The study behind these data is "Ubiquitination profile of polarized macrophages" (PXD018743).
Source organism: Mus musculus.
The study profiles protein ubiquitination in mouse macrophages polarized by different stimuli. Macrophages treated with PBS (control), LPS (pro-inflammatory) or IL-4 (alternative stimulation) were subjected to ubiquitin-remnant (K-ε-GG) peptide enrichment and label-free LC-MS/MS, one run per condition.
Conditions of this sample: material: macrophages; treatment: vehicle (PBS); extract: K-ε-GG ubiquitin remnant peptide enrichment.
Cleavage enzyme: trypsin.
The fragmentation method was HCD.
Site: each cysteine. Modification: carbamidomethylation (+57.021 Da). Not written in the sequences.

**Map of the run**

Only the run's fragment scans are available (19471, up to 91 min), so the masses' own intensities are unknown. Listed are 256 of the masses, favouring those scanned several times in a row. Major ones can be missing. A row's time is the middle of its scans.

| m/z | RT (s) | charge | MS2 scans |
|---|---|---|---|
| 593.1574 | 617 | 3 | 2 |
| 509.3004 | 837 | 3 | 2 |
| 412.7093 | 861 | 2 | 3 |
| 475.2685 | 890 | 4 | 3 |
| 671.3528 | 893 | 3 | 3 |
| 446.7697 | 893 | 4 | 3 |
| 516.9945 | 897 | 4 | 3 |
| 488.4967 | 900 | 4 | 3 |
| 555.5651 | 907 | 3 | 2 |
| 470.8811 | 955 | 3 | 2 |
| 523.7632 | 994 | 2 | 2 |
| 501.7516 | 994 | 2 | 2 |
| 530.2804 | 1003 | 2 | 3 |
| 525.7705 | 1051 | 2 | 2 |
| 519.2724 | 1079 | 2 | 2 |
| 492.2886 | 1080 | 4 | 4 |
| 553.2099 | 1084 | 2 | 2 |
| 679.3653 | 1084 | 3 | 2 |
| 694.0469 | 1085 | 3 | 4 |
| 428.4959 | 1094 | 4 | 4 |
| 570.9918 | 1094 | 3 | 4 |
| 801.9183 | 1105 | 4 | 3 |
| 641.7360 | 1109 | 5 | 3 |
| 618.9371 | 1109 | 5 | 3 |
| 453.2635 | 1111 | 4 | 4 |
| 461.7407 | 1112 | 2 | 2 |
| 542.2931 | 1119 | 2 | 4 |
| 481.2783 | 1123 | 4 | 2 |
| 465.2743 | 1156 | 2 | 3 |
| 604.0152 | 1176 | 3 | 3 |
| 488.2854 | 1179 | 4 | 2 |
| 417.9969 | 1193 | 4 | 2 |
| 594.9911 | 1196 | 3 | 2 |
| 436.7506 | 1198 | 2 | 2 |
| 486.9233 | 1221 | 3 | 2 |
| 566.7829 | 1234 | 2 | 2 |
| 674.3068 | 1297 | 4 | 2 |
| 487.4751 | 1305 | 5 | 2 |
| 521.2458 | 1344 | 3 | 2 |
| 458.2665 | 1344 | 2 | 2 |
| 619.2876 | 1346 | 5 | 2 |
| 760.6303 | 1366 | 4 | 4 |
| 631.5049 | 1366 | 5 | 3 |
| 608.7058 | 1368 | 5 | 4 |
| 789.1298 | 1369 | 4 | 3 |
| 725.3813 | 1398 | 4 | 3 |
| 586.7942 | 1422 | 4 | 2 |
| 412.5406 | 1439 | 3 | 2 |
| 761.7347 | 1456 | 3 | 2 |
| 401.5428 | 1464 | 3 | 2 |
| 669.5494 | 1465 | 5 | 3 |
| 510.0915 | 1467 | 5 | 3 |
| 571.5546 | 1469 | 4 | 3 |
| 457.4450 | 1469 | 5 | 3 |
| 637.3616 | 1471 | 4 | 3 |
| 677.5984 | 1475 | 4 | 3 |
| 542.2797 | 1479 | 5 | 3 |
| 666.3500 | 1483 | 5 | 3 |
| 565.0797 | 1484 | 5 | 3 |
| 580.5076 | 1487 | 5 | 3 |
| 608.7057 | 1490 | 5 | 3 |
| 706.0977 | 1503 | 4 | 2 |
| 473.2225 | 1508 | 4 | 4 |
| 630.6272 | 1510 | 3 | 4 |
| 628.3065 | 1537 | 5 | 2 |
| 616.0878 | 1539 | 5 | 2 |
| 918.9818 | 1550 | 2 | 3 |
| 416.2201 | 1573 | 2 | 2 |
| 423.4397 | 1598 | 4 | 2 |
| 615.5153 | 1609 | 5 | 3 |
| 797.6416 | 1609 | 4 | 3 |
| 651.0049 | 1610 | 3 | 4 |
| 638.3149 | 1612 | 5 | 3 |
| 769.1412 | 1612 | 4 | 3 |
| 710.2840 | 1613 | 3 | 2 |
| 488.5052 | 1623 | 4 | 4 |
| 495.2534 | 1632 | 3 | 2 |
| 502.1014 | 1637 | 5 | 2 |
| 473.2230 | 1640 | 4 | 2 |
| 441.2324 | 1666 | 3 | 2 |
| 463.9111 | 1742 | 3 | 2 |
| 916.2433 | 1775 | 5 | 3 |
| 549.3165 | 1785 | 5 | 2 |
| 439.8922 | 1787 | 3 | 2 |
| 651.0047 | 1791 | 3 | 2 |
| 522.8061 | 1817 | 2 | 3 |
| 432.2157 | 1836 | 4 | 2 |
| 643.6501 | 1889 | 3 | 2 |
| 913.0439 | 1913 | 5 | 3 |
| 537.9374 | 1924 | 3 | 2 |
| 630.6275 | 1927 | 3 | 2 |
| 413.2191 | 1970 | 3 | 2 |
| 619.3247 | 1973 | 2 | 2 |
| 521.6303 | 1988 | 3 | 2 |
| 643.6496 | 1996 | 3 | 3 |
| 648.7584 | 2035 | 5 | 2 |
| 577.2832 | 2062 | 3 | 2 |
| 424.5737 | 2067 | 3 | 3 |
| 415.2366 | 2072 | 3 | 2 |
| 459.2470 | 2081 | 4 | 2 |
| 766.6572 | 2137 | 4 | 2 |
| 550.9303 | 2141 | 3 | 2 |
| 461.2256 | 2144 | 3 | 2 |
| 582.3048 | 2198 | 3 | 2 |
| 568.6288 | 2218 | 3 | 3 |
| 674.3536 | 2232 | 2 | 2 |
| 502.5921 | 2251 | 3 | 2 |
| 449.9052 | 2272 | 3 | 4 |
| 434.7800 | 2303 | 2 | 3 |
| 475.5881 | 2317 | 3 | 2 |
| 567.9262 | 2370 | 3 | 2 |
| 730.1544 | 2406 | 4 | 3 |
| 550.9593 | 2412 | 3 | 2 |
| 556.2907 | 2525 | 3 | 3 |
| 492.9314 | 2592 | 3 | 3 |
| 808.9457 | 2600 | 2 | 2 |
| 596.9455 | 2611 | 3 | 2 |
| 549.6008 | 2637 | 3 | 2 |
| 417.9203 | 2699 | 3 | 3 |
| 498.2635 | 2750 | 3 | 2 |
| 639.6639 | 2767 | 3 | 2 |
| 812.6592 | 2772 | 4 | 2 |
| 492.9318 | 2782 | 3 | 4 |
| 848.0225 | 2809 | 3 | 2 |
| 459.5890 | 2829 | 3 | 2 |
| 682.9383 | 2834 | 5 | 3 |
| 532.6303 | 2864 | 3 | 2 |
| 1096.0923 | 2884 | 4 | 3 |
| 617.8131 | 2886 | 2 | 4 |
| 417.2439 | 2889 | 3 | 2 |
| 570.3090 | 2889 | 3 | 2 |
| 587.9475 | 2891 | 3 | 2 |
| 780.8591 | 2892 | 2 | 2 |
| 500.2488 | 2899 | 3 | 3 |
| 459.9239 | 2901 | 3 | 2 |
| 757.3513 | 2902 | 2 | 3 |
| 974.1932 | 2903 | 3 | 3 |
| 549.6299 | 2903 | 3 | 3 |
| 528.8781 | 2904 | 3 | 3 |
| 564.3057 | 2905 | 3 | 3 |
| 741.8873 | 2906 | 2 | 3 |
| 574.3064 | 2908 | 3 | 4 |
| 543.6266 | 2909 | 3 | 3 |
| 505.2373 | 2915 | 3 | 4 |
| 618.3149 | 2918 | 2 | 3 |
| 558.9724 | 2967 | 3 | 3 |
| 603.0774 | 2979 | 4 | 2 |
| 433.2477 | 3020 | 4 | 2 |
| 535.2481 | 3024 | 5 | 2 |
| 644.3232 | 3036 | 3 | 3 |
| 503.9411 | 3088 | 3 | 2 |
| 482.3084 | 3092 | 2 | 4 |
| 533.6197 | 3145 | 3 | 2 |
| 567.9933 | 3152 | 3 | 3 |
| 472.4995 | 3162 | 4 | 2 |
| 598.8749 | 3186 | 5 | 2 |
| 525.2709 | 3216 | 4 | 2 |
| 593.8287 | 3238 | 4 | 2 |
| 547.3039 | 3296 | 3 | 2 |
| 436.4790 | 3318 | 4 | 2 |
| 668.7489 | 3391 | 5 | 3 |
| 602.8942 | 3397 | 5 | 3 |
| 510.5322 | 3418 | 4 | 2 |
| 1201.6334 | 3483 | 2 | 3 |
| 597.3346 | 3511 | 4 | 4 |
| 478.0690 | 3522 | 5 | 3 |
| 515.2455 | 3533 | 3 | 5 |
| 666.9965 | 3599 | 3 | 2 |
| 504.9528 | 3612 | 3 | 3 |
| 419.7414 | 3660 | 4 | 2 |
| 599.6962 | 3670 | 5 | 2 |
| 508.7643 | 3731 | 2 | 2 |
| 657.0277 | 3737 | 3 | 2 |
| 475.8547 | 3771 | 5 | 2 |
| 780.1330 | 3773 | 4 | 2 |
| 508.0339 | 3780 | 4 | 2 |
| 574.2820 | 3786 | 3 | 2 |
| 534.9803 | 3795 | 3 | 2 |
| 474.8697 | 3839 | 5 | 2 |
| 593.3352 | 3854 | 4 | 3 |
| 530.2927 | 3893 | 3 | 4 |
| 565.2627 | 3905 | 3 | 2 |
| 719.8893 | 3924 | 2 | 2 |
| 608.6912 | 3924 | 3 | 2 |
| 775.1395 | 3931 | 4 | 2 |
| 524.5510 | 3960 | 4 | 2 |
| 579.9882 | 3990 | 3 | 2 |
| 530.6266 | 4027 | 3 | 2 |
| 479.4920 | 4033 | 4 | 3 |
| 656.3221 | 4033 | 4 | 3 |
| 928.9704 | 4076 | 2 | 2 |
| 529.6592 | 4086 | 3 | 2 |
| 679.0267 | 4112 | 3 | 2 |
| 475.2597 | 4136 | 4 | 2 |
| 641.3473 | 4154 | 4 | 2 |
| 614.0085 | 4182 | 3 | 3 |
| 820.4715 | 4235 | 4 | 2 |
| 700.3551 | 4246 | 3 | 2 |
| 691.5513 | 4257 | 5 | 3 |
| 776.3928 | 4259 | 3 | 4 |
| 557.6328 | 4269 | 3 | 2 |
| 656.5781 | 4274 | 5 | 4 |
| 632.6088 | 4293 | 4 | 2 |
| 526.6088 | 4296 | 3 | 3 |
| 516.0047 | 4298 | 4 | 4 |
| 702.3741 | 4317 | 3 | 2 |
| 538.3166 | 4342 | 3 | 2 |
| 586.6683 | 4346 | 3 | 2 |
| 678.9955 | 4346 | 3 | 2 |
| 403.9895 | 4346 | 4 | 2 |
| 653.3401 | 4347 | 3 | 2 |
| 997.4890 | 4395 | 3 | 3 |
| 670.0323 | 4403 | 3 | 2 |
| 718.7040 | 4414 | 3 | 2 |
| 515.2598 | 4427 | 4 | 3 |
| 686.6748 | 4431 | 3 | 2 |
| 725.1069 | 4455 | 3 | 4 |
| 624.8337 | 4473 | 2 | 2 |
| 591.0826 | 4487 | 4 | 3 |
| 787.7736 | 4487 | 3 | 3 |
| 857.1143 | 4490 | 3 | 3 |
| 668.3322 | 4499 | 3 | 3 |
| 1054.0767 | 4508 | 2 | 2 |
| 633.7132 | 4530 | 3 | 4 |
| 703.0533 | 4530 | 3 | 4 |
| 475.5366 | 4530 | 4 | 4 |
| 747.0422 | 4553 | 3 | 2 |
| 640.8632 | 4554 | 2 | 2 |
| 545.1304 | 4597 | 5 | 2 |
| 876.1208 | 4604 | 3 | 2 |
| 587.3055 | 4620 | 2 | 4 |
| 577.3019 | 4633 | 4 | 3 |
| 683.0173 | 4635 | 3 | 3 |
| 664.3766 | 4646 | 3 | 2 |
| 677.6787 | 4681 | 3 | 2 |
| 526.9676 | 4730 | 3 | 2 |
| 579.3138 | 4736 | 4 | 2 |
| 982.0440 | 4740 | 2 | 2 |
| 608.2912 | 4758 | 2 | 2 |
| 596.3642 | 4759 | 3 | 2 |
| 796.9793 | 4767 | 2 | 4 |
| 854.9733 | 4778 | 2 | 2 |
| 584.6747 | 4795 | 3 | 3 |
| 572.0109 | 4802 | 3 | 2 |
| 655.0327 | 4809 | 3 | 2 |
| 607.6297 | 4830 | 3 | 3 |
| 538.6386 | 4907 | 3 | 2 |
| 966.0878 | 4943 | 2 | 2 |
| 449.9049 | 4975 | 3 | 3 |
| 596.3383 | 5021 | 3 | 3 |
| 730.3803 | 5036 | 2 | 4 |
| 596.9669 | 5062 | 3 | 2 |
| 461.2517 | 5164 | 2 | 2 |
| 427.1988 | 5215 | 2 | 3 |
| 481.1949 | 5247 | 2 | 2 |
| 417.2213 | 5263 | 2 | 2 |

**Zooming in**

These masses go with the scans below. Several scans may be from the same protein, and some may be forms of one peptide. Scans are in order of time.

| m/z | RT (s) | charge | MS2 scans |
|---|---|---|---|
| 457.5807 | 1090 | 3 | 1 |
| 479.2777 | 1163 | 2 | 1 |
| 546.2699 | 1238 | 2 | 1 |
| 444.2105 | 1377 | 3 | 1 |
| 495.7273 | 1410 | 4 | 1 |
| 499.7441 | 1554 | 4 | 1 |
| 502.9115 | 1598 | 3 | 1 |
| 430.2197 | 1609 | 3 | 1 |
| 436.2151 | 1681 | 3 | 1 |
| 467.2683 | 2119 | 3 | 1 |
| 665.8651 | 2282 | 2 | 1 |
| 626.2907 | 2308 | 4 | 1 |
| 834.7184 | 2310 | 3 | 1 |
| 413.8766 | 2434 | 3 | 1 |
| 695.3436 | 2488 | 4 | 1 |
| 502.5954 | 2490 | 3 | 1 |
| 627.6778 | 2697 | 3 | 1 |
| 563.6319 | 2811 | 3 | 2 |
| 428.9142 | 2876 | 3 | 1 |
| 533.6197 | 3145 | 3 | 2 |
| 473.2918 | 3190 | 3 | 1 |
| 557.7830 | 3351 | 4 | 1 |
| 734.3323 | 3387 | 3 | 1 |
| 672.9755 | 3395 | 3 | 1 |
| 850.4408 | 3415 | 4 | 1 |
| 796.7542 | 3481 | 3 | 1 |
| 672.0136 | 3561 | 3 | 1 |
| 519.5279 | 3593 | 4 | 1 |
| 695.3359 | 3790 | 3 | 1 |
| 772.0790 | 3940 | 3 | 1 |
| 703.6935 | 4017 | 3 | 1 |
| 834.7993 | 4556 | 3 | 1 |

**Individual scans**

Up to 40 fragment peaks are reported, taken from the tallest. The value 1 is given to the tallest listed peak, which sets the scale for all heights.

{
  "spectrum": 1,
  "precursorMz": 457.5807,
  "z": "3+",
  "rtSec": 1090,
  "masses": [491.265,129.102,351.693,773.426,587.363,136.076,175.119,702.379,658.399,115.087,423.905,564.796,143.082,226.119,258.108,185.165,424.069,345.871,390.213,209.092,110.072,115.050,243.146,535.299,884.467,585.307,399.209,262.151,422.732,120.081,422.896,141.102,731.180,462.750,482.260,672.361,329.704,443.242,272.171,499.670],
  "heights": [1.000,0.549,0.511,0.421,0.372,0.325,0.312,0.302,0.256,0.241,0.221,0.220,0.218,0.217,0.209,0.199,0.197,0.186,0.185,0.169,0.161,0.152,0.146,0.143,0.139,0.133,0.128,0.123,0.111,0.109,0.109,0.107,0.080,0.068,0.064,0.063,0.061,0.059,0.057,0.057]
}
Call: NKFPGK[+114.0429]SVHSR
Estimated confidence: 0.99
Fragment assignments:
y1	175.119
y2	262.151
y3	399.209
y5	585.307
y7	884.467
y8(2+)	491.265
y9(2+)	564.796
b2	243.146
b3	390.213
y8-18(2+)	482.260
b2-17	226.119
immonium H	110.072
immonium F	120.081

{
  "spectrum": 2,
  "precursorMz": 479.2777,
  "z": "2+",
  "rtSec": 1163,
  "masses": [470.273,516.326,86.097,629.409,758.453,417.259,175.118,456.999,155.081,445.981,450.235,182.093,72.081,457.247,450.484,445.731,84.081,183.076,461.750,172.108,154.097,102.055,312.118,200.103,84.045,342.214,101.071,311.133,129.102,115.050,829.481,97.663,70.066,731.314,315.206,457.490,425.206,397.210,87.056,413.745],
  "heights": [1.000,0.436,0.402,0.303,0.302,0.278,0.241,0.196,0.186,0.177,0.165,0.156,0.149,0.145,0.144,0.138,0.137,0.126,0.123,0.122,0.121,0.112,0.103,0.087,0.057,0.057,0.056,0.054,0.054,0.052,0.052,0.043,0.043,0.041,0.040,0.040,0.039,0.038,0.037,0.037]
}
Call: QAEIVK[+114.0429]R
Estimated confidence: 0.99
Fragment assignments:
y1	175.118
y2	417.259
y3	516.326
y4	629.409
y4(2+)	315.206
y5	758.453
y6	829.481
b2	200.103
b2-18	182.093
b2-17	183.076
b3-18	311.133
b3-17	312.118
b4-17	425.206
a1	101.071
a2	172.108
prec-18(2+)	470.273
internal VK[+114.0429]	342.214
immonium V	72.081
immonium E-18	84.045
immonium L/I	86.097
immonium E	102.055

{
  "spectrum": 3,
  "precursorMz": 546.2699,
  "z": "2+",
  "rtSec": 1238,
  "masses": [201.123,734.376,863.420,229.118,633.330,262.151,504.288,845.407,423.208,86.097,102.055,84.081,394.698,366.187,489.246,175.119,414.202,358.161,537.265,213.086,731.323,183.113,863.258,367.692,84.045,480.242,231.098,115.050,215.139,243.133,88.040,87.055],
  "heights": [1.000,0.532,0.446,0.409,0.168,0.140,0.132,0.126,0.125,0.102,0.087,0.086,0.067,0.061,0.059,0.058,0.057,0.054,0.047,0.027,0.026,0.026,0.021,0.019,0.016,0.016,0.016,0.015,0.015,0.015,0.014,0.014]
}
Call: DLETEK[+114.0429]SR
Estimated confidence: 0.99
Fragment assignments:
y1	175.119
y2	262.151
y3	504.288
y4	633.330
y5	734.376
y5(2+)	367.692
y6	863.420
b2	229.118
b3	358.161
y6-18	845.407
y6-18(2+)	423.208
y7-17(2+)	480.242
a1	88.040
a2	201.123
prec-18(2+)	537.265
internal ET-18	213.086
internal LE-28	215.139
internal ET	231.098
internal LE	243.133
immonium E-18	84.045
immonium L/I	86.097
immonium E	102.055

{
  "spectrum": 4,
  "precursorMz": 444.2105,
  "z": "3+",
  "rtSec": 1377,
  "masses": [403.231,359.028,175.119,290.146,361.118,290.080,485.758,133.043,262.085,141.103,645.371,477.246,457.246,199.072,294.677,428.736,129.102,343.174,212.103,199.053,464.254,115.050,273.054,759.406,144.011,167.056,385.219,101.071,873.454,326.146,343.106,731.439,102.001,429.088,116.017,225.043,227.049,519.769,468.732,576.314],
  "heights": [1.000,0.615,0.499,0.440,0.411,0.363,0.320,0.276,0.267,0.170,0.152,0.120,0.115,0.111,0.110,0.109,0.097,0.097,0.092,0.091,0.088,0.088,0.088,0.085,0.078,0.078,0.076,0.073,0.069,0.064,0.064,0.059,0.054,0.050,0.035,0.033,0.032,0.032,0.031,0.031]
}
Call: CEAPNNK[+114.0429]LDR
Estimated confidence: 0.99
Fragment assignments:
y1	175.119
y2	290.146
y3	403.231
y4	645.371
y5	759.406
y6	873.454
y7(2+)	485.758
b2	290.080
b3	361.118
y3-18	385.219
y7-17(2+)	477.246
b3-18	343.106
a1	133.043
a2	262.085
internal PN	212.103
internal PNN	326.146

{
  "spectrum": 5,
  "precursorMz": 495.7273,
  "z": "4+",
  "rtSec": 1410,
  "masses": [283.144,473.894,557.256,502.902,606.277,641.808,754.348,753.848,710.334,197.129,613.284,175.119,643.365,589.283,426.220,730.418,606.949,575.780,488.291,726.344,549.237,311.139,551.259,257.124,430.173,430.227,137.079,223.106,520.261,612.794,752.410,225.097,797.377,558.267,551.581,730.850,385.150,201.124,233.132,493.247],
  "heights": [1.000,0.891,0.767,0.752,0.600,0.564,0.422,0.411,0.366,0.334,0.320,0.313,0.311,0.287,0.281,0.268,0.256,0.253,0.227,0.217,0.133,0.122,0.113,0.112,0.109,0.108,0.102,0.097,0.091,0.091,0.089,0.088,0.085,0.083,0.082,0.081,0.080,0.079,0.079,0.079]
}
Call: YFYSHDQK[+114.0429]AHYHNR
Estimated confidence: 0.99
Fragment assignments:
y1	175.119
y3	426.220
y4	589.283
y5	726.344
y6	797.377
y7(2+)	520.261
y9(2+)	641.808
y10(2+)	710.334
y10(3+)	473.894
y11(2+)	753.848
y11(3+)	502.902
y12(3+)	557.256
y13(3+)	606.277
b2	311.139
y8-17(2+)	575.780
a2	283.144
internal SH	225.097
y11(2+) iso1	754.348

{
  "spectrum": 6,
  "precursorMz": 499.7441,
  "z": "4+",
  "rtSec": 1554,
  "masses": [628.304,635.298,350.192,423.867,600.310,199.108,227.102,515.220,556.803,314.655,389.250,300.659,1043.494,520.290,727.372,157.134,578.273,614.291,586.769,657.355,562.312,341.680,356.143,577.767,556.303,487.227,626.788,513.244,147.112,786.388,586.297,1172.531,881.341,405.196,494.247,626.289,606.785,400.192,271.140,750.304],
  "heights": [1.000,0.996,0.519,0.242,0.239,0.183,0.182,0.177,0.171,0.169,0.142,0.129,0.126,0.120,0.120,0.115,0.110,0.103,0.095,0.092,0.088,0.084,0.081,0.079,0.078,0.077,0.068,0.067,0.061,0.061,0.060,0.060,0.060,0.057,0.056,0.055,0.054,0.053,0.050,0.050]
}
Call: IDRNEVPEEQEHMK[+114.0429]K
Estimated confidence: 0.99
Fragment assignments:
y1	147.112
y2	389.250
y3	520.290
y4	657.355
y5	786.388
y7	1043.494
y8	1172.531
y8(2+)	586.769
y9(2+)	635.298
y9(3+)	423.867
b5	628.304
b5(2+)	314.655
b6	727.372
y7-18(2+)	513.244
y8-18(2+)	577.767
y9-18(2+)	626.289
y9-17(2+)	626.788
a5	600.310
internal PE-28	199.108
internal PE	227.102
internal PEE	356.143
internal RNE	400.192
internal DRNE	515.220
internal PEEQEH	750.304
y8-18(2+) iso1	578.273

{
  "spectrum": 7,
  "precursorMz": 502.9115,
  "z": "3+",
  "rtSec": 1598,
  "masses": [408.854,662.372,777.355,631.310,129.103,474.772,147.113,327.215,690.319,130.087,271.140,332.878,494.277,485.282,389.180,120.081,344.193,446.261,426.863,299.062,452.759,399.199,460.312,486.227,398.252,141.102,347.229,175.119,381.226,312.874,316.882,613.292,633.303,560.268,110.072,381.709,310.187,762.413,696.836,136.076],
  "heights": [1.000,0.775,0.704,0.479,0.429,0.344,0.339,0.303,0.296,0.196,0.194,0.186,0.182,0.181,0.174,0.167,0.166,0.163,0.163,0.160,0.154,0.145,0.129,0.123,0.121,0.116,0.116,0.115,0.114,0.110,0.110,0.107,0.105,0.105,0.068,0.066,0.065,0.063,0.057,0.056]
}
Call: K[+114.0429]TTDAVSGFSHDK
Estimated confidence: 0.99
Fragment assignments:
y1	147.113
y3	399.199
y4	486.227
y5	633.303
y6	690.319
y7	777.355
y7(2+)	389.180
b2	344.193
b4	560.268
b5	631.310
y1-18	129.103
y1-17	130.087
b5-18	613.292
immonium H	110.072
immonium F	120.081

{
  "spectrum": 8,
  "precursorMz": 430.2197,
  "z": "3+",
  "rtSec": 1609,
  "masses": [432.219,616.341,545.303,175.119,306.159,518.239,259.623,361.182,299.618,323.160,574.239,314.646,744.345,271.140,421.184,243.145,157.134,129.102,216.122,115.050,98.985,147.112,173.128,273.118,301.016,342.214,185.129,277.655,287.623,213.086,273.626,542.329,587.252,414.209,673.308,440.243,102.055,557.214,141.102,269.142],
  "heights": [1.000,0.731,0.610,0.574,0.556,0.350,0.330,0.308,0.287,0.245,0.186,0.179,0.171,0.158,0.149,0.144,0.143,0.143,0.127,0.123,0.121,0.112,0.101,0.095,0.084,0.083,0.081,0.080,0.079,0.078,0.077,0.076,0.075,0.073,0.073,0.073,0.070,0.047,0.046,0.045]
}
Call: GK[+114.0429]NCVAIAADR
Estimated confidence: 0.99
Fragment assignments:
y1	175.119
y3	361.182
y4	432.219
y5	545.303
y6	616.341
b3	414.209
b4	574.239
b4(2+)	287.623
b5	673.308
b6	744.345
y2-17	273.118
b4-17	557.214
internal AI-28	157.134
internal AI	185.129

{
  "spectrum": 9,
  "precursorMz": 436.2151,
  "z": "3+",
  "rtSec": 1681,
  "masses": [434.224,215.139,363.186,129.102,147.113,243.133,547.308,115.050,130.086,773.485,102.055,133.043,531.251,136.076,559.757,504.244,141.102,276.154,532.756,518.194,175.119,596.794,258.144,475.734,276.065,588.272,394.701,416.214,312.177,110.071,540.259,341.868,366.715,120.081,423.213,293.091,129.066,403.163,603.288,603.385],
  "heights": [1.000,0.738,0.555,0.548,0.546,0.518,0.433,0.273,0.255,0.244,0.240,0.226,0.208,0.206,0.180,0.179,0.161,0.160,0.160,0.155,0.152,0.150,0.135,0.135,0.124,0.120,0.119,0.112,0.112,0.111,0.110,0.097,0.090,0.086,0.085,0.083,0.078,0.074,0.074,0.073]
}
Call: LECDK[+114.0429]LASEK
Estimated confidence: 0.99
Fragment assignments:
y1	147.113
y2	276.154
y3	363.186
y4	434.224
y5	547.308
y8(2+)	532.756
b2	243.133
b3	403.163
b4	518.194
y1-18	129.102
y1-17	130.086
y2-18	258.144
y4-18	416.214
y9-18(2+)	588.272
a2	215.139
internal CD	276.065
immonium E	102.055
immonium C(cam)	133.043

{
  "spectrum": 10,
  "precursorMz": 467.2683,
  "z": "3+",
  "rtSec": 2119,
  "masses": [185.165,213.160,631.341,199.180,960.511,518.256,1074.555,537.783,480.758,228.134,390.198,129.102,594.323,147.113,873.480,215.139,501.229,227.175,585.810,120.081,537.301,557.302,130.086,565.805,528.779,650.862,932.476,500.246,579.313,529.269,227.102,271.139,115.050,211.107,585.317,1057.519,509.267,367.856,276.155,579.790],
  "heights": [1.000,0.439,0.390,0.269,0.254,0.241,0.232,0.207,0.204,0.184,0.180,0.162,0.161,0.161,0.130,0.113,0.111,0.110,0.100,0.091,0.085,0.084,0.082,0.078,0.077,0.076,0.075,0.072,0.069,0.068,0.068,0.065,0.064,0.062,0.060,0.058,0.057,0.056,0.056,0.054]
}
Call: VLINSK[+114.0429]LQNEK
Estimated confidence: 0.99
Fragment assignments:
y1	147.113
y2	276.155
y3	390.198
y4	518.256
y5	631.341
y6	873.480
y7	960.511
y7(2+)	480.758
y8	1074.555
y8(2+)	537.783
y9(2+)	594.323
y10(2+)	650.862
b2	213.160
y1-18	129.102
y1-17	130.086
y4-18	500.246
y4-17	501.229
y8-17	1057.519
y8-18(2+)	528.779
y8-17(2+)	529.269
y9-18(2+)	585.317
y9-17(2+)	585.810
a2	185.165
internal LI-28	199.180
internal LI	227.175
internal IN	228.134
internal INSK[+114.0429]	557.302

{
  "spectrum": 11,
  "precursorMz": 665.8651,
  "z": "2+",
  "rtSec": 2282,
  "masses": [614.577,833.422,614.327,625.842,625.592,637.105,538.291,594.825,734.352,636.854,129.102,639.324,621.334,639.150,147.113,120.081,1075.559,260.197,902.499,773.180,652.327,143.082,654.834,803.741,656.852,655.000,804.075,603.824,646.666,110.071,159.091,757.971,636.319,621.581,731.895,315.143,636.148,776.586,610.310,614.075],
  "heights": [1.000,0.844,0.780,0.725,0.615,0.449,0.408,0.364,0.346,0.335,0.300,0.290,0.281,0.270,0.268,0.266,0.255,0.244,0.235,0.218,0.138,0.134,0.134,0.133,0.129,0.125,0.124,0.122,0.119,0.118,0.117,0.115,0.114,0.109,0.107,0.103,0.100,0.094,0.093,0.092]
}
Call: AALK[+114.0429]VEESELK
Estimated confidence: 0.99
Fragment assignments:
y1	147.113
y2	260.197
y6	734.352
y7	833.422
y8	1075.559
y8(2+)	538.291
y9(2+)	594.825
b2	143.082
y1-18	129.102
y10-18(2+)	621.334
prec-18(2+)	656.852

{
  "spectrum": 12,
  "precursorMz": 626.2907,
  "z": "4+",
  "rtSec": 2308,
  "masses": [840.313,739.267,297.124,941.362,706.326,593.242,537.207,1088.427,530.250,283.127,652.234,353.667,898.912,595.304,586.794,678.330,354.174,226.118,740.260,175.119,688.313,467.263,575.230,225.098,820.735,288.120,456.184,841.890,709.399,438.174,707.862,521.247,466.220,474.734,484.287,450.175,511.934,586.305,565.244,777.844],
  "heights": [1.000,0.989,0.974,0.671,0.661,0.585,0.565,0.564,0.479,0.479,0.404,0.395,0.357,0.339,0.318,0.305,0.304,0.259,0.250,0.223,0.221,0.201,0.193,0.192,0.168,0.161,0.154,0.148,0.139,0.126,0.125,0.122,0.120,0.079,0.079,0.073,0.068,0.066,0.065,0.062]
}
Call: HSGSSHLPQQLK[+114.0429]FTTSDSCDR
Estimated confidence: 0.99
Fragment assignments:
y1	175.119
y3	450.175
y4	537.207
y5	652.234
y6	739.267
y7	840.313
y8	941.362
y9	1088.427
y14(2+)	898.912
b2	225.098
b5	456.184
b6	593.242
b6(2+)	297.124
b7	706.326
b7(2+)	353.667
b9(2+)	466.220
b10(2+)	530.250
b11(2+)	586.794
b12(2+)	707.862
y12-17(2+)	777.844
b5-18	438.174
b6-18	575.230
b6-18(2+)	288.120
b7-18	688.313
b10-18(2+)	521.247
a6	565.244
a7	678.330
internal PQ	226.118
internal PQQ	354.174
internal LPQQ	467.263
internal QLK[+114.0429]	484.287
internal PQQLK[+114.0429]	709.399

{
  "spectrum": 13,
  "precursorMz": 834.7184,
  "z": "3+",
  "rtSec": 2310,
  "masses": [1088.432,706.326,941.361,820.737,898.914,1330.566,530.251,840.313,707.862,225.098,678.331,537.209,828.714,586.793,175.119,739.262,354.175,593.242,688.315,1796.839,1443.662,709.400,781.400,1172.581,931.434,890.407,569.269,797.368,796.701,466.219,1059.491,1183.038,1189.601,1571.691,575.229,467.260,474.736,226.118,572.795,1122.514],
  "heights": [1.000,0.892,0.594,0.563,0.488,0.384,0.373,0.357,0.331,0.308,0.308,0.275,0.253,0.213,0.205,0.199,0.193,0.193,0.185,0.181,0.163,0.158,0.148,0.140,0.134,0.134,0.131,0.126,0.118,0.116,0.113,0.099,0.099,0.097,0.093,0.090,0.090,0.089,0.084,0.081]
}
Same neutral mass as scan 12, in a different charge state and at about the same time. The peaks in common include scan 12's b12(2+), y1, y4, y6, y7, y8, y9 and y14(2+).
Call: HSGSSHLPQQLK[+114.0429]FTTSDSCDR
Estimated confidence: 0.99
Fragment assignments:
y1	175.119
y4	537.209
y6	739.262
y7	840.313
y8	941.361
y9	1088.432
y10	1330.566
y11	1443.662
y12	1571.691
y14	1796.839
y14(2+)	898.914
y20(2+)	1183.038
b2	225.098
b6	593.242
b7	706.326
b9	931.434
b9(2+)	466.219
b10	1059.491
b10(2+)	530.251
b11	1172.581
b11(2+)	586.793
b12(2+)	707.862
b13(2+)	781.400
y14-17(2+)	890.407
b6-18	575.229
b7-18	688.315
a7	678.331
prec-18(3+)	828.714
internal PQ	226.118
internal PQQ	354.175
internal LPQQ	467.260
internal PQQLK[+114.0429]	709.400

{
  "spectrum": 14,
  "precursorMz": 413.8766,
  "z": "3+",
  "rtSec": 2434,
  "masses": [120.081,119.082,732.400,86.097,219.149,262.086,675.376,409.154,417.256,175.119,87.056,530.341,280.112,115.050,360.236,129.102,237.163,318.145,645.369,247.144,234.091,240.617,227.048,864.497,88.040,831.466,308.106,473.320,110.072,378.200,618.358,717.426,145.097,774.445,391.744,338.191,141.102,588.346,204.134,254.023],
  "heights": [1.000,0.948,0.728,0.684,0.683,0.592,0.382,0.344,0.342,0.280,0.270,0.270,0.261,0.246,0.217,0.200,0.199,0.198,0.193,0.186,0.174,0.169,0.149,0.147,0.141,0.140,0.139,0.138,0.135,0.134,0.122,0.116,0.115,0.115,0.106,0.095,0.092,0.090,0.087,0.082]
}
Call: TCFVSDLK[+114.0429]R
Estimated confidence: 0.99
Fragment assignments:
y1	175.119
y2	417.256
y3	530.341
y4	645.369
y5	732.400
y6	831.466
b2	262.086
b3	409.154
a2	234.091
internal FV-28	219.149
internal FV	247.144
internal CF-28	280.112
internal CF	308.106
immonium L/I	86.097
immonium D	88.040
immonium F	120.081

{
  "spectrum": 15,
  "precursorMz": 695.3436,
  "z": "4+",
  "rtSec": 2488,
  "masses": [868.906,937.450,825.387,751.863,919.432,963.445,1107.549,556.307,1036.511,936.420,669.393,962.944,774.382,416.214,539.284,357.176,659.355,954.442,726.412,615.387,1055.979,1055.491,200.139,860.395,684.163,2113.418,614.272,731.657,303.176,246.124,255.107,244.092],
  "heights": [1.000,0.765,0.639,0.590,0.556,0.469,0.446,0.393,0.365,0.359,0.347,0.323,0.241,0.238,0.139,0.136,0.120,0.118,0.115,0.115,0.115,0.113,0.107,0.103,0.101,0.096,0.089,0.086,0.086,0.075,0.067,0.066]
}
Call: AKENLLGQSTSFSNGHAVYDNK[+114.0429]QR
Estimated confidence: 0.99
Fragment assignments:
y2	303.176
y4	659.355
y5	774.382
y6	937.450
y7	1036.511
y8	1107.549
y12(2+)	751.863
y13(2+)	825.387
y14(2+)	868.906
y15(2+)	919.432
y16(2+)	962.944
y18(2+)	1055.491
b2	200.139
b5	556.307
b6	669.393
b7	726.412
y14-17(2+)	860.395
y16-17(2+)	954.442
b5-17	539.284
internal EN	244.092
internal ENL	357.176
y16(2+) iso1	963.445

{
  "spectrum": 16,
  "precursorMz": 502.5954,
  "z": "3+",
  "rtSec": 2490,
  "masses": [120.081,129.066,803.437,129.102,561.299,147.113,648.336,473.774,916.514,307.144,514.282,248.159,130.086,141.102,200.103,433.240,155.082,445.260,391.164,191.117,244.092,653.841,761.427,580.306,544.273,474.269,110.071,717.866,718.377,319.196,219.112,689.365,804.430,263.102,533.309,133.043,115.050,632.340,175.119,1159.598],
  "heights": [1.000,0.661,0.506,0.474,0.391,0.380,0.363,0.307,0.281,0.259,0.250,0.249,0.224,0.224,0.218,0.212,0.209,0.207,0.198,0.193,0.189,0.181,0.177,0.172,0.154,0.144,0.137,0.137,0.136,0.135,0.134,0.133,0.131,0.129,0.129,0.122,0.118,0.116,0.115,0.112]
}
Call: AGAFDQLK[+114.0429]QNATK
Estimated confidence: 0.99
Fragment assignments:
y1	147.113
y2	248.159
y3	319.196
y4	433.240
y5	561.299
y6	803.437
y7	916.514
y9	1159.598
y9(2+)	580.306
y10(2+)	653.841
y11(2+)	689.365
y12(2+)	717.866
b2	129.066
b3	200.103
y1-18	129.102
y1-17	130.086
y5-17	544.273
y8-17(2+)	514.282
internal AF-28	191.117
internal AF	219.112
internal DQ	244.092
internal FD	263.102
internal FDQ	391.164
immonium F	120.081

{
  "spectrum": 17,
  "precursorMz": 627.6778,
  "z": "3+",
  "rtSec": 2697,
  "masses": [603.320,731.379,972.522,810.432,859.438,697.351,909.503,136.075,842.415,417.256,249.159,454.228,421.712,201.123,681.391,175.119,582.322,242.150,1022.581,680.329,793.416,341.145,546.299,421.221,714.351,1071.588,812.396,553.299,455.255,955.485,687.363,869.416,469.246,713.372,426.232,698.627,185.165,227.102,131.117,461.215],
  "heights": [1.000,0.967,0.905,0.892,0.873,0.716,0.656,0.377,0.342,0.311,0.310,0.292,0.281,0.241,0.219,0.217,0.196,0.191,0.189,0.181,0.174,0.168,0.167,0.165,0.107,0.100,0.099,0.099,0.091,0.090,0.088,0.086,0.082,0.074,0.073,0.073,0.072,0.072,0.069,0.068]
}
Call: DLKPENIVLQQGEK[+114.0429]R
Estimated confidence: 0.99
Fragment assignments:
y1	175.119
y2	417.256
y3	546.299
y4	603.320
y5	731.379
y6	859.438
y7	972.522
y8	1071.588
b6	697.351
b7	810.432
b8	909.503
b8(2+)	455.255
b9	1022.581
y5-18	713.372
y5-17	714.351
y6-17	842.415
y6-18(2+)	421.221
y6-17(2+)	421.712
y7-17	955.485
b6-17	680.329
a2	201.123
internal PE	227.102
internal LQ	242.150
internal PEN	341.145
internal PENI	454.228
internal PENIV	553.299

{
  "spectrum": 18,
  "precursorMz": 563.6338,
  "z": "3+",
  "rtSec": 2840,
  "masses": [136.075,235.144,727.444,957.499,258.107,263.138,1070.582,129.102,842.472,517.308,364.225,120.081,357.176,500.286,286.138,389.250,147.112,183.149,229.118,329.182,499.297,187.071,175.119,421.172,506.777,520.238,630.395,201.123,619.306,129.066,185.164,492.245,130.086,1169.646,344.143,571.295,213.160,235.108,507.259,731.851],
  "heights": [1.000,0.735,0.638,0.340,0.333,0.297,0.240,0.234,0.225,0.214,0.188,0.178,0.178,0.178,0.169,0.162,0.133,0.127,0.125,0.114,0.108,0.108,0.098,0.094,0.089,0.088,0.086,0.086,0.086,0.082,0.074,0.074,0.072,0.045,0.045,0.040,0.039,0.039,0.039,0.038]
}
Call: VYAGEVLDDPIQK[+114.0429]K
Estimated confidence: 0.99
Fragment assignments:
y1	147.112
y2	389.250
y3	517.308
y4	630.395
y5	727.444
y5(2+)	364.225
y6	842.472
y7	957.499
y8	1070.582
y9	1169.646
b2	263.138
b5	520.238
b6	619.306
y1-18	129.102
y1-17	130.086
y3-18	499.297
y3-17	500.286
a2	235.144
a5	492.245
internal AG	129.066
internal VL-28	185.164
internal GE	187.071
internal EV-28	201.123
internal VL	213.160
internal EV	229.118
internal YA	235.108
internal AGE	258.107
internal GEV	286.138
internal LDD	344.143
internal AGEV	357.176
internal YAGE	421.172
immonium Y	136.075

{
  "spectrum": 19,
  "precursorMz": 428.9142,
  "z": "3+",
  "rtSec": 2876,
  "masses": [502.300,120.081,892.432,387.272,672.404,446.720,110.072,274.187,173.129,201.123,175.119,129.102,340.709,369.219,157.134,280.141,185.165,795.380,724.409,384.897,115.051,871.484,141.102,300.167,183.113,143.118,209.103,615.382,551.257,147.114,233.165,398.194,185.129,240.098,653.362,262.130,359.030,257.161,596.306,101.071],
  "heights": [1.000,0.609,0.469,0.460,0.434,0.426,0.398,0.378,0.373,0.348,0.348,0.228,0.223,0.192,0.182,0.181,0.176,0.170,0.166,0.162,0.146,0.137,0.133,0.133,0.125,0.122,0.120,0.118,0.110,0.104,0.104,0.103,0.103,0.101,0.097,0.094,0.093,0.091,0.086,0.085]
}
Call: QELK[+114.0429]GLDIVR
Estimated confidence: 0.99
Fragment assignments:
y1	175.119
y2	274.187
y3	387.272
y4	502.300
y5	615.382
y6	672.404
y2-17	257.161
b2-18	240.098
b4-17	596.306
a1	101.071

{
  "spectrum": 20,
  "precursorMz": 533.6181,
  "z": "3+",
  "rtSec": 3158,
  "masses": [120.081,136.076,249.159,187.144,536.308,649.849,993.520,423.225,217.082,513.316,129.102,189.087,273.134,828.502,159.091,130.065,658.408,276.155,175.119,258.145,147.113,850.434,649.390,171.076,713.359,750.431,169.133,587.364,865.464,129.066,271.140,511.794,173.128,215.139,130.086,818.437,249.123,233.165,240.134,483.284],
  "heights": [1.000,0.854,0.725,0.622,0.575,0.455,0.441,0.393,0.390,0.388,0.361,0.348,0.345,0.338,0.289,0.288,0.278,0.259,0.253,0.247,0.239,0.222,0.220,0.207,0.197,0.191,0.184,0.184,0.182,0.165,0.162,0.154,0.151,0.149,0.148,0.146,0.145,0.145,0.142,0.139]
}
Call: LYSK[+114.0429]GADTILFEK
Estimated confidence: 0.99
Fragment assignments:
y1	147.113
y2	276.155
y3	423.225
y4	536.308
y5	649.390
y6	750.431
y7	865.464
y9	993.520
y1-18	129.102
y1-17	130.086
y2-18	258.145
a2	249.159
internal GA	129.066
internal TI-28	187.144
internal DT-28	189.087
internal TI	215.139
internal DT	217.082
immonium F	120.081
immonium Y	136.076

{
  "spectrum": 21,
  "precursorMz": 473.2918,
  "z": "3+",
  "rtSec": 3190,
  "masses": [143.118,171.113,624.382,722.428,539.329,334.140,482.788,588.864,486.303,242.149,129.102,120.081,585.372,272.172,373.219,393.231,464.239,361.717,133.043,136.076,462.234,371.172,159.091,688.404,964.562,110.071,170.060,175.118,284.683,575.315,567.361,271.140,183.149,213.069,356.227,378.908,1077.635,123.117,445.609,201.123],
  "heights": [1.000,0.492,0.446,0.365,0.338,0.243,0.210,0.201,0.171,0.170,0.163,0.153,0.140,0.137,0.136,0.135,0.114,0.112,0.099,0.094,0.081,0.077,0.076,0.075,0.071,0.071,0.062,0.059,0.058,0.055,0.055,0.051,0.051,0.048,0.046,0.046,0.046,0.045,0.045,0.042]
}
Call: GLAVLK[+114.0429]HVLTPR
Estimated confidence: 0.99
Fragment assignments:
y1	175.118
y2	272.172
y3	373.219
y4	486.303
y5	585.372
y6	722.428
y6(2+)	361.717
y7	964.562
y7(2+)	482.788
y8(2+)	539.329
y9(2+)	588.864
y10(2+)	624.382
b2	171.113
b3	242.149
y5-18	567.361
a2	143.118
internal LK[+114.0429]	356.227
immonium H	110.071

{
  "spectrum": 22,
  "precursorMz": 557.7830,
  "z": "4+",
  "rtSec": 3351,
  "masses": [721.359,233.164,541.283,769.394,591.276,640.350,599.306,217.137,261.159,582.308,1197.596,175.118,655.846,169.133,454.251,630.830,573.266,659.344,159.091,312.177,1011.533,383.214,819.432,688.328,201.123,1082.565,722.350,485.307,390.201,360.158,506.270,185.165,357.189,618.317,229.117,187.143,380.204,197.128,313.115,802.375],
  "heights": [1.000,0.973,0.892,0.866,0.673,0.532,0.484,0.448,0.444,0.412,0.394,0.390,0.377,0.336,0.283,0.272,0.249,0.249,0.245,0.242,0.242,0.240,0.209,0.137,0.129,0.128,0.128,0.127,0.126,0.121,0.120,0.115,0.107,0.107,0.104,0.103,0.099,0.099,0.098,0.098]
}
Call: FLESNPVMIDAK[+114.0429]EVSAAHR
Estimated confidence: 0.99
Fragment assignments:
y1	175.118
y2	312.177
y3	383.214
y4	454.251
y5	541.283
y6	640.350
y7	769.394
y8	1011.533
y8(2+)	506.270
y9	1082.565
y10	1197.596
y10(2+)	599.306
y11(2+)	655.846
y12(2+)	721.359
y14(2+)	819.432
b2	261.159
b3	390.201
b5	591.276
b6	688.328
b5-18	573.266
a2	233.164
internal PV-28	169.133
internal PV	197.128
internal ID-28	201.123
internal ID	229.117
internal MID	360.158

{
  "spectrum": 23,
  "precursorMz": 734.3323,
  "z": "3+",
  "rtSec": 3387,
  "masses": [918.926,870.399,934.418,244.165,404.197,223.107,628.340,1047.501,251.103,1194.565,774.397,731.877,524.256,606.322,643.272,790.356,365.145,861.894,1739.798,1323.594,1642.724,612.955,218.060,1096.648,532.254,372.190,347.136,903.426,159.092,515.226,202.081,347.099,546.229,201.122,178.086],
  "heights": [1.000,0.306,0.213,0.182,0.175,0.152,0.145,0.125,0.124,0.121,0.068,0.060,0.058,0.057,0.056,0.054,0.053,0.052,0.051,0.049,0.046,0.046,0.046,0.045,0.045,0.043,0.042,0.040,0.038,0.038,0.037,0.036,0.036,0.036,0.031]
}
Call: YSNPPSMTEFLCK[+114.0429]QCPK
Estimated confidence: 0.99
Fragment assignments:
y2	244.165
y3	404.197
y4	532.254
y5	774.397
y6	934.418
y7	1047.501
y7(2+)	524.256
y8	1194.565
y12	1642.724
y13	1739.798
y13(2+)	870.399
y14(2+)	918.926
y14(3+)	612.955
b2	251.103
b3	365.145
y4-17	515.226
y13-17(2+)	861.894
b3-18	347.136
a2	223.107
internal SN	202.081
internal PPSMTE	643.272

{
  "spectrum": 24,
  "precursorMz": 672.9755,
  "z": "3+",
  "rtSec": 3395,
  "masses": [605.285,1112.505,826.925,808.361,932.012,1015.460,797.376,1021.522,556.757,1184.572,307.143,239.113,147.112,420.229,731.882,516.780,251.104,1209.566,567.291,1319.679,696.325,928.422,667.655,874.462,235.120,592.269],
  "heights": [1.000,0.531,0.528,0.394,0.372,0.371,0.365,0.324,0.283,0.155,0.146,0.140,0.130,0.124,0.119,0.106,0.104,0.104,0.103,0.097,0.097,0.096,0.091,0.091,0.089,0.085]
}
Call: GSGK[+114.0429]YSNPPSMTEFLCK
Estimated confidence: 0.99
Fragment assignments:
y1	147.112
y2	307.143
y3	420.229
y4	567.291
y5	696.325
y6	797.376
y7	928.422
y8	1015.460
y9	1112.505
y9(2+)	556.757
y10	1209.566
y10(2+)	605.285
b7	808.361
internal YS	251.104

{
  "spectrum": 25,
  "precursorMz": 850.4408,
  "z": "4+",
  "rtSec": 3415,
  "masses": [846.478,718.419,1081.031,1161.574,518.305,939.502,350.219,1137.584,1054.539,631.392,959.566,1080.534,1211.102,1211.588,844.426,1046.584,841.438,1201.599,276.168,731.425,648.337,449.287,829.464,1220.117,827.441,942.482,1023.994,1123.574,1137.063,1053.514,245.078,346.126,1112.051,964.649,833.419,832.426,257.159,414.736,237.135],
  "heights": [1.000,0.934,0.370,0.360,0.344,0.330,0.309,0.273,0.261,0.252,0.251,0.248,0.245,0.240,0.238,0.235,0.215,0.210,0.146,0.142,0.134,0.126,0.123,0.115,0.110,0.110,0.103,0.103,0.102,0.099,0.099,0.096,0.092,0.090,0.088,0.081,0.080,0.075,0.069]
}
Call: LVHVLNM[+15.9949]VTGTVHTYPVTEDESLQSLK[+114.0429]TR as its M+1 isotope
Estimated confidence: 0.90
Fragment assignments:
y2	276.168
y3	518.305
y4	631.392
y5	718.419
y6	846.478
y7	959.566
y8	1046.584
b3	350.219
b4	449.287
b15(2+)	841.438
b17(2+)	939.502
b19(2+)	1054.539
b20(2+)	1112.051
b22(2+)	1220.117
y6-17	829.464
y6-18(2+)	414.736
b15-18(2+)	832.426
b22-18(2+)	1211.102
b22-17(2+)	1211.588
internal VH	237.135
internal ED	245.078
internal TED	346.126

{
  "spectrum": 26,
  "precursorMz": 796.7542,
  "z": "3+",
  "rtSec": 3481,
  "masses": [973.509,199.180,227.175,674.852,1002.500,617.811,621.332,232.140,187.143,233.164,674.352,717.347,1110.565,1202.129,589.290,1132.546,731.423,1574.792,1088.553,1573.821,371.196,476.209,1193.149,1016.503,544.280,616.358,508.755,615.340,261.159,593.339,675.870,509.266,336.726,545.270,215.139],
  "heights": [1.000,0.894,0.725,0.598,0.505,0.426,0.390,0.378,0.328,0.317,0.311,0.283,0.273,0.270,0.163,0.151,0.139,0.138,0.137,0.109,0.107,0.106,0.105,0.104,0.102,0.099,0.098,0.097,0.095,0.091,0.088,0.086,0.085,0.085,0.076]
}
Call: unassigned

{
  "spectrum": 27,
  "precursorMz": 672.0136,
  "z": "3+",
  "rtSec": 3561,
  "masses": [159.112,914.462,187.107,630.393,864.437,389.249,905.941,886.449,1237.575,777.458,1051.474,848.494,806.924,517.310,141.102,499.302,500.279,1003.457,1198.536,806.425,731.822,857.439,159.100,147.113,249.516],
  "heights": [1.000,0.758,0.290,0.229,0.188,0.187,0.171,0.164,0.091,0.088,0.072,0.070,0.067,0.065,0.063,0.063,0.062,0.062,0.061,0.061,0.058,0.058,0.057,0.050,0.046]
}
Call: SVTDSIRDEYAFLQK[+114.0429]K
Estimated confidence: 0.99
Fragment assignments:
y1	147.113
y2	389.249
y3	517.310
y4	630.393
y5	777.458
y6	848.494
y12(2+)	806.425
y14(2+)	914.462
b2	187.107
b9	1003.457
b11	1237.575
y3-17	500.279
y14-17(2+)	905.941
a2	159.112
y12(2+) iso1	806.924

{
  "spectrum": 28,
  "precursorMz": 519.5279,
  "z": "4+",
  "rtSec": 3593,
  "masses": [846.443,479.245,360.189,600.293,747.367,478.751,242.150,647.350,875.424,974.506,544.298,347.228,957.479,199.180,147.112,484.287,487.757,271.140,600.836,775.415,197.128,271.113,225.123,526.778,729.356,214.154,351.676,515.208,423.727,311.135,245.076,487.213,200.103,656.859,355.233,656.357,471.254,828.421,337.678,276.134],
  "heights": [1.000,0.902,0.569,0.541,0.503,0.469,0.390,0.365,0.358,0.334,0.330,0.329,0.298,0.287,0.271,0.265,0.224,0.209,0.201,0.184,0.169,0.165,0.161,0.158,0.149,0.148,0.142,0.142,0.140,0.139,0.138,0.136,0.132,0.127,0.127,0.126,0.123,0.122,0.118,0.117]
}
Call: IK[+114.0429]DEFQLLQAQYHSLK
Estimated confidence: 0.99
Fragment assignments:
y1	147.112
y3	347.228
y4	484.287
y5	647.350
y6	775.415
y7	846.443
y7(2+)	423.727
y8	974.506
y8(2+)	487.757
y9(2+)	544.298
y10(2+)	600.836
b3	471.254
b4	600.293
b5	747.367
b6	875.424
y8-17	957.479
y8-18(2+)	478.751
y8-17(2+)	479.245
y11-17(2+)	656.357
b5-18	729.356
internal QA	200.103
internal QL-28	214.154
internal QL	242.150
internal DE	245.076
internal FQ	276.134
internal QLL	355.233
internal K[+114.0429]DE	487.213
y11-17(2+) iso1	656.859

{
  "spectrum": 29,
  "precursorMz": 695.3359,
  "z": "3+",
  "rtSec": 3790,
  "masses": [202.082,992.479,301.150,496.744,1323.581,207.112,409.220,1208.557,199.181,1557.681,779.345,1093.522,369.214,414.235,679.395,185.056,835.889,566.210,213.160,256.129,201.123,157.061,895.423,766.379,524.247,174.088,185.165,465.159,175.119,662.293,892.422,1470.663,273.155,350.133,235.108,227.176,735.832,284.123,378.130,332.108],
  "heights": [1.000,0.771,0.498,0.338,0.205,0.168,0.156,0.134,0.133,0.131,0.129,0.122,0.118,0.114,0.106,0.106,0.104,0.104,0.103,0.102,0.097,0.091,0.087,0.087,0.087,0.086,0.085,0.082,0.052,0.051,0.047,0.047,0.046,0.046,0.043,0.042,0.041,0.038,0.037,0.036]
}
Call: SNVLLSFDDTPEK[+114.0429]DSFR
Estimated confidence: 0.99
Fragment assignments:
y1	175.119
y3	409.220
y4	524.247
y5	766.379
y6	895.423
y7	992.479
y7(2+)	496.744
y8	1093.522
y9	1208.557
y10	1323.581
y10(2+)	662.293
y11	1470.663
y11(2+)	735.832
y12	1557.681
y12(2+)	779.345
y13(2+)	835.889
y14(2+)	892.422
b2	202.082
b3	301.150
b4	414.235
b2-17	185.056
b3-17	284.123
a2	174.088
a3	273.155
internal VL-28	185.165
internal LL-28	199.181
internal LS	201.123
internal SF-28	207.112
internal VL	213.160
internal LL	227.176
internal SF	235.108
internal DDT	332.108
internal SFD	350.133
internal FDD	378.130
internal SFDD	465.159

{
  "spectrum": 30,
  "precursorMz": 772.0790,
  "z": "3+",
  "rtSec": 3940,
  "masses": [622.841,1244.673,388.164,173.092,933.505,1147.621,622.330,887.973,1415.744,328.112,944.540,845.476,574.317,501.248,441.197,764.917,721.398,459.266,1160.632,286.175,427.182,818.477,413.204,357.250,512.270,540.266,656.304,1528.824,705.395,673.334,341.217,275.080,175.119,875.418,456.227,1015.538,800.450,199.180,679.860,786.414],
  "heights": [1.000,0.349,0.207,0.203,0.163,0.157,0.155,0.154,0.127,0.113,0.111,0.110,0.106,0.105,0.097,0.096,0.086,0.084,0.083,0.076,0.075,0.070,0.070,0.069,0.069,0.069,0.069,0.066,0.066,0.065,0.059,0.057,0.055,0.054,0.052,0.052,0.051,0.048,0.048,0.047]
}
Call: TAICNLILGNPPSK[+114.0429]VYGNIR
Estimated confidence: 0.99
Fragment assignments:
y1	175.119
y4	459.266
y5	622.330
y6	721.398
y9	1147.621
y9(2+)	574.317
y10	1244.673
y10(2+)	622.841
y11(2+)	679.860
y12	1415.744
y13	1528.824
y13(2+)	764.917
b2	173.092
b3	286.175
b6	673.334
b7	786.414
b6-17	656.304
internal CN	275.080
internal NLI	341.217
internal ICN	388.164
internal ICNL	501.248

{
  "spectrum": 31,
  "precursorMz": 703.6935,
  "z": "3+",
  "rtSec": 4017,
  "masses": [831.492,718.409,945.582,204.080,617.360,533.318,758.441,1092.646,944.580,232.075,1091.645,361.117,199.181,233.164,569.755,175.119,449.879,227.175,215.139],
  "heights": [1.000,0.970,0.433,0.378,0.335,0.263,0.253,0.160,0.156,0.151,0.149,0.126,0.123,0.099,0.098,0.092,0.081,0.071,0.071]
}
Call: CAEGK[+114.0429]QTEFIITSEILR
Estimated confidence: 0.99
Fragment assignments:
y1	175.119
y5	617.360
y6	718.409
y7	831.492
y8	944.580
y9	1091.645
b2	232.075
b3	361.117
a2	204.080
internal II-28	199.181
internal IT	215.139
internal II	227.175
y9 iso1	1092.646

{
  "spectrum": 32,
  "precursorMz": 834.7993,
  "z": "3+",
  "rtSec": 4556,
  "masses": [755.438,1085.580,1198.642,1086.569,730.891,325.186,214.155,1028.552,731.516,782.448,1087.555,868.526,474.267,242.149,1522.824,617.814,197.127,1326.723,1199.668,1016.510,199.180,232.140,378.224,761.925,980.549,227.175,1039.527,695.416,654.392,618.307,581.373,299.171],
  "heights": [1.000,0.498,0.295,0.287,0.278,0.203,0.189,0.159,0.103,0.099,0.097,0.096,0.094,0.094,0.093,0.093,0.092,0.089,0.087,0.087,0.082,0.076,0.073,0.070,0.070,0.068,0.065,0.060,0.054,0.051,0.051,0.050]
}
Call: QLGLK[+114.0429]QPTPVQLGCIPAILEGR
Estimated confidence: 0.99
Fragment assignments:
y2	232.140
y4	474.267
y7	755.438
y7(2+)	378.224
y8	868.526
y9	1028.552
y10	1085.580
y12	1326.723
y14	1522.824
y14(2+)	761.925
b2	242.149
b3	299.171
b5	654.392
b6	782.448
b8	980.549
a2	214.155
internal PV	197.127
internal IL-28	199.180
internal IL	227.175
internal PVQ	325.186

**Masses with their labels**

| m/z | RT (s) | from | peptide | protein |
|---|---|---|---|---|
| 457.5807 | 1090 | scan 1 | NKFPGK[+114.0429]SVHSR | Agpat5 |
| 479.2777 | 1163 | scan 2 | QAEIVK[+114.0429]R | Tle5 (or a close relative) |
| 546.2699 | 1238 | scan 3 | DLETEK[+114.0429]SR | Heatr5a |
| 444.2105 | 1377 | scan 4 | CEAPNNK[+114.0429]LDR | Atp8b4 |
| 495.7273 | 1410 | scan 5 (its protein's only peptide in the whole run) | YFYSHDQK[+114.0429]AHYHNR | Zfp451 (rests on one peptide) |
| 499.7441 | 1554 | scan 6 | IDRNEVPEEQEHMK[+114.0429]K | Agpat5 |
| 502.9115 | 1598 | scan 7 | K[+114.0429]TTDAVSGFSHDK | Atp8b4 |
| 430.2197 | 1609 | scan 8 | GK[+114.0429]NCVAIAADR | Psmb3 |
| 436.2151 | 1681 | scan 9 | LECDK[+114.0429]LASEK | Tle5 |
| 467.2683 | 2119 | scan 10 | VLINSK[+114.0429]LQNEK | Atp8b4 |
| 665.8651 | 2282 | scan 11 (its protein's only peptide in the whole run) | AALK[+114.0429]VEESELK | Slc40a1 (rests on one peptide) |
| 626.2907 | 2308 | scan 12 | HSGSSHLPQQLK[+114.0429]FTTSDSCDR | Tle5 |
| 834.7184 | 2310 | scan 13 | HSGSSHLPQQLK[+114.0429]FTTSDSCDR | Tle5 |
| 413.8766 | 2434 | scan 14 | TCFVSDLK[+114.0429]R | Actr10 |
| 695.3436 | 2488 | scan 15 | AKENLLGQSTSFSNGHAVYDNK[+114.0429]QR | Atp8b4 |
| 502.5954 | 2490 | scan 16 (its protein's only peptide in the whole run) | AGAFDQLK[+114.0429]QNATK | Srp54 (rests on one peptide) |
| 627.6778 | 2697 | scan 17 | DLKPENIVLQQGEK[+114.0429]R | Ikbkb |
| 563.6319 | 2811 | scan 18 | VYAGEVLDDPIQK[+114.0429]K | Atp8b4 |
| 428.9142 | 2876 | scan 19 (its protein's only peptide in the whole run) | QELK[+114.0429]GLDIVR | Pola1 (rests on one peptide) |
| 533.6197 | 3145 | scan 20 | LYSK[+114.0429]GADTILFEK | Atp8b4 |
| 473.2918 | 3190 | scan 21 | GLAVLK[+114.0429]HVLTPR | Agpat5 |
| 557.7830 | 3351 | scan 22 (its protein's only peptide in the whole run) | FLESNPVMIDAK[+114.0429]EVSAAHR | Dnmt3a (rests on one peptide) |
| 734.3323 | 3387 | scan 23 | YSNPPSMTEFLCK[+114.0429]QCPK | Agpat5 |
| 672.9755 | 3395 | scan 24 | GSGK[+114.0429]YSNPPSMTEFLCK | Agpat5 |
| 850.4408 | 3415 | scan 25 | LVHVLNM[+15.9949]VTGTVHTYPVTEDESLQSLK[+114.0429]TR as its M+1 isotope | Ikbkb |
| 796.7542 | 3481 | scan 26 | unknown | - |
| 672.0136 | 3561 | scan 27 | SVTDSIRDEYAFLQK[+114.0429]K | Dnm1l |
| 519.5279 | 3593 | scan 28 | IK[+114.0429]DEFQLLQAQYHSLK | Tle5 |
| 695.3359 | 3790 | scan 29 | SNVLLSFDDTPEK[+114.0429]DSFR | Tsc2 |
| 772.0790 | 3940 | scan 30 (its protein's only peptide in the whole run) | TAICNLILGNPPSK[+114.0429]VYGNIR | Pno1 (rests on one peptide) |
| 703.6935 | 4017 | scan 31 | CAEGK[+114.0429]QTEFIITSEILR | Tsc2 |
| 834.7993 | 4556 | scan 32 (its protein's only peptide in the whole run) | QLGLK[+114.0429]QPTPVQLGCIPAILEGR | Ddx49 (rests on one peptide) |

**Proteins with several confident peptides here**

- Scans 1, 6, 21, 23 and 24: 5 peptides of 1-acyl-sn-glycerol-3-phosphate acyltransferase epsilon (Agpat5, Q9D1E8). These scans cover residues 196-207, 238-258, 266-280 and 306-316 of its 365 residues.
- Scans 2, 9, 12, 13 and 28: 4 peptides of TLE family member 5 (Tle5, P63002). These scans cover residues 8-54 and 78-84 of its 197 residues. 1 of the peptides could also come from a close relative.
- Scans 4, 7, 10, 15, 18 and 20: 6 peptides of Phospholipid-transporting ATPase (Atp8b4, A2ANX3). These scans cover residues 117-127, 202-211, 414-427, 559-571, 718-741 and 1178-1190 of its 1194 residues.
- Scans 17 and 25: 2 peptides of Inhibitor of nuclear factor kappa-B kinase subunit beta (Ikbkb, O88351). These scans cover residues 145-159 and 311-339 of its 757 residues.
- Scans 29 and 31: 2 peptides of Tuberin (Tsc2, Q61037). These scans cover residues 30-46 and 918-934 of its 1814 residues.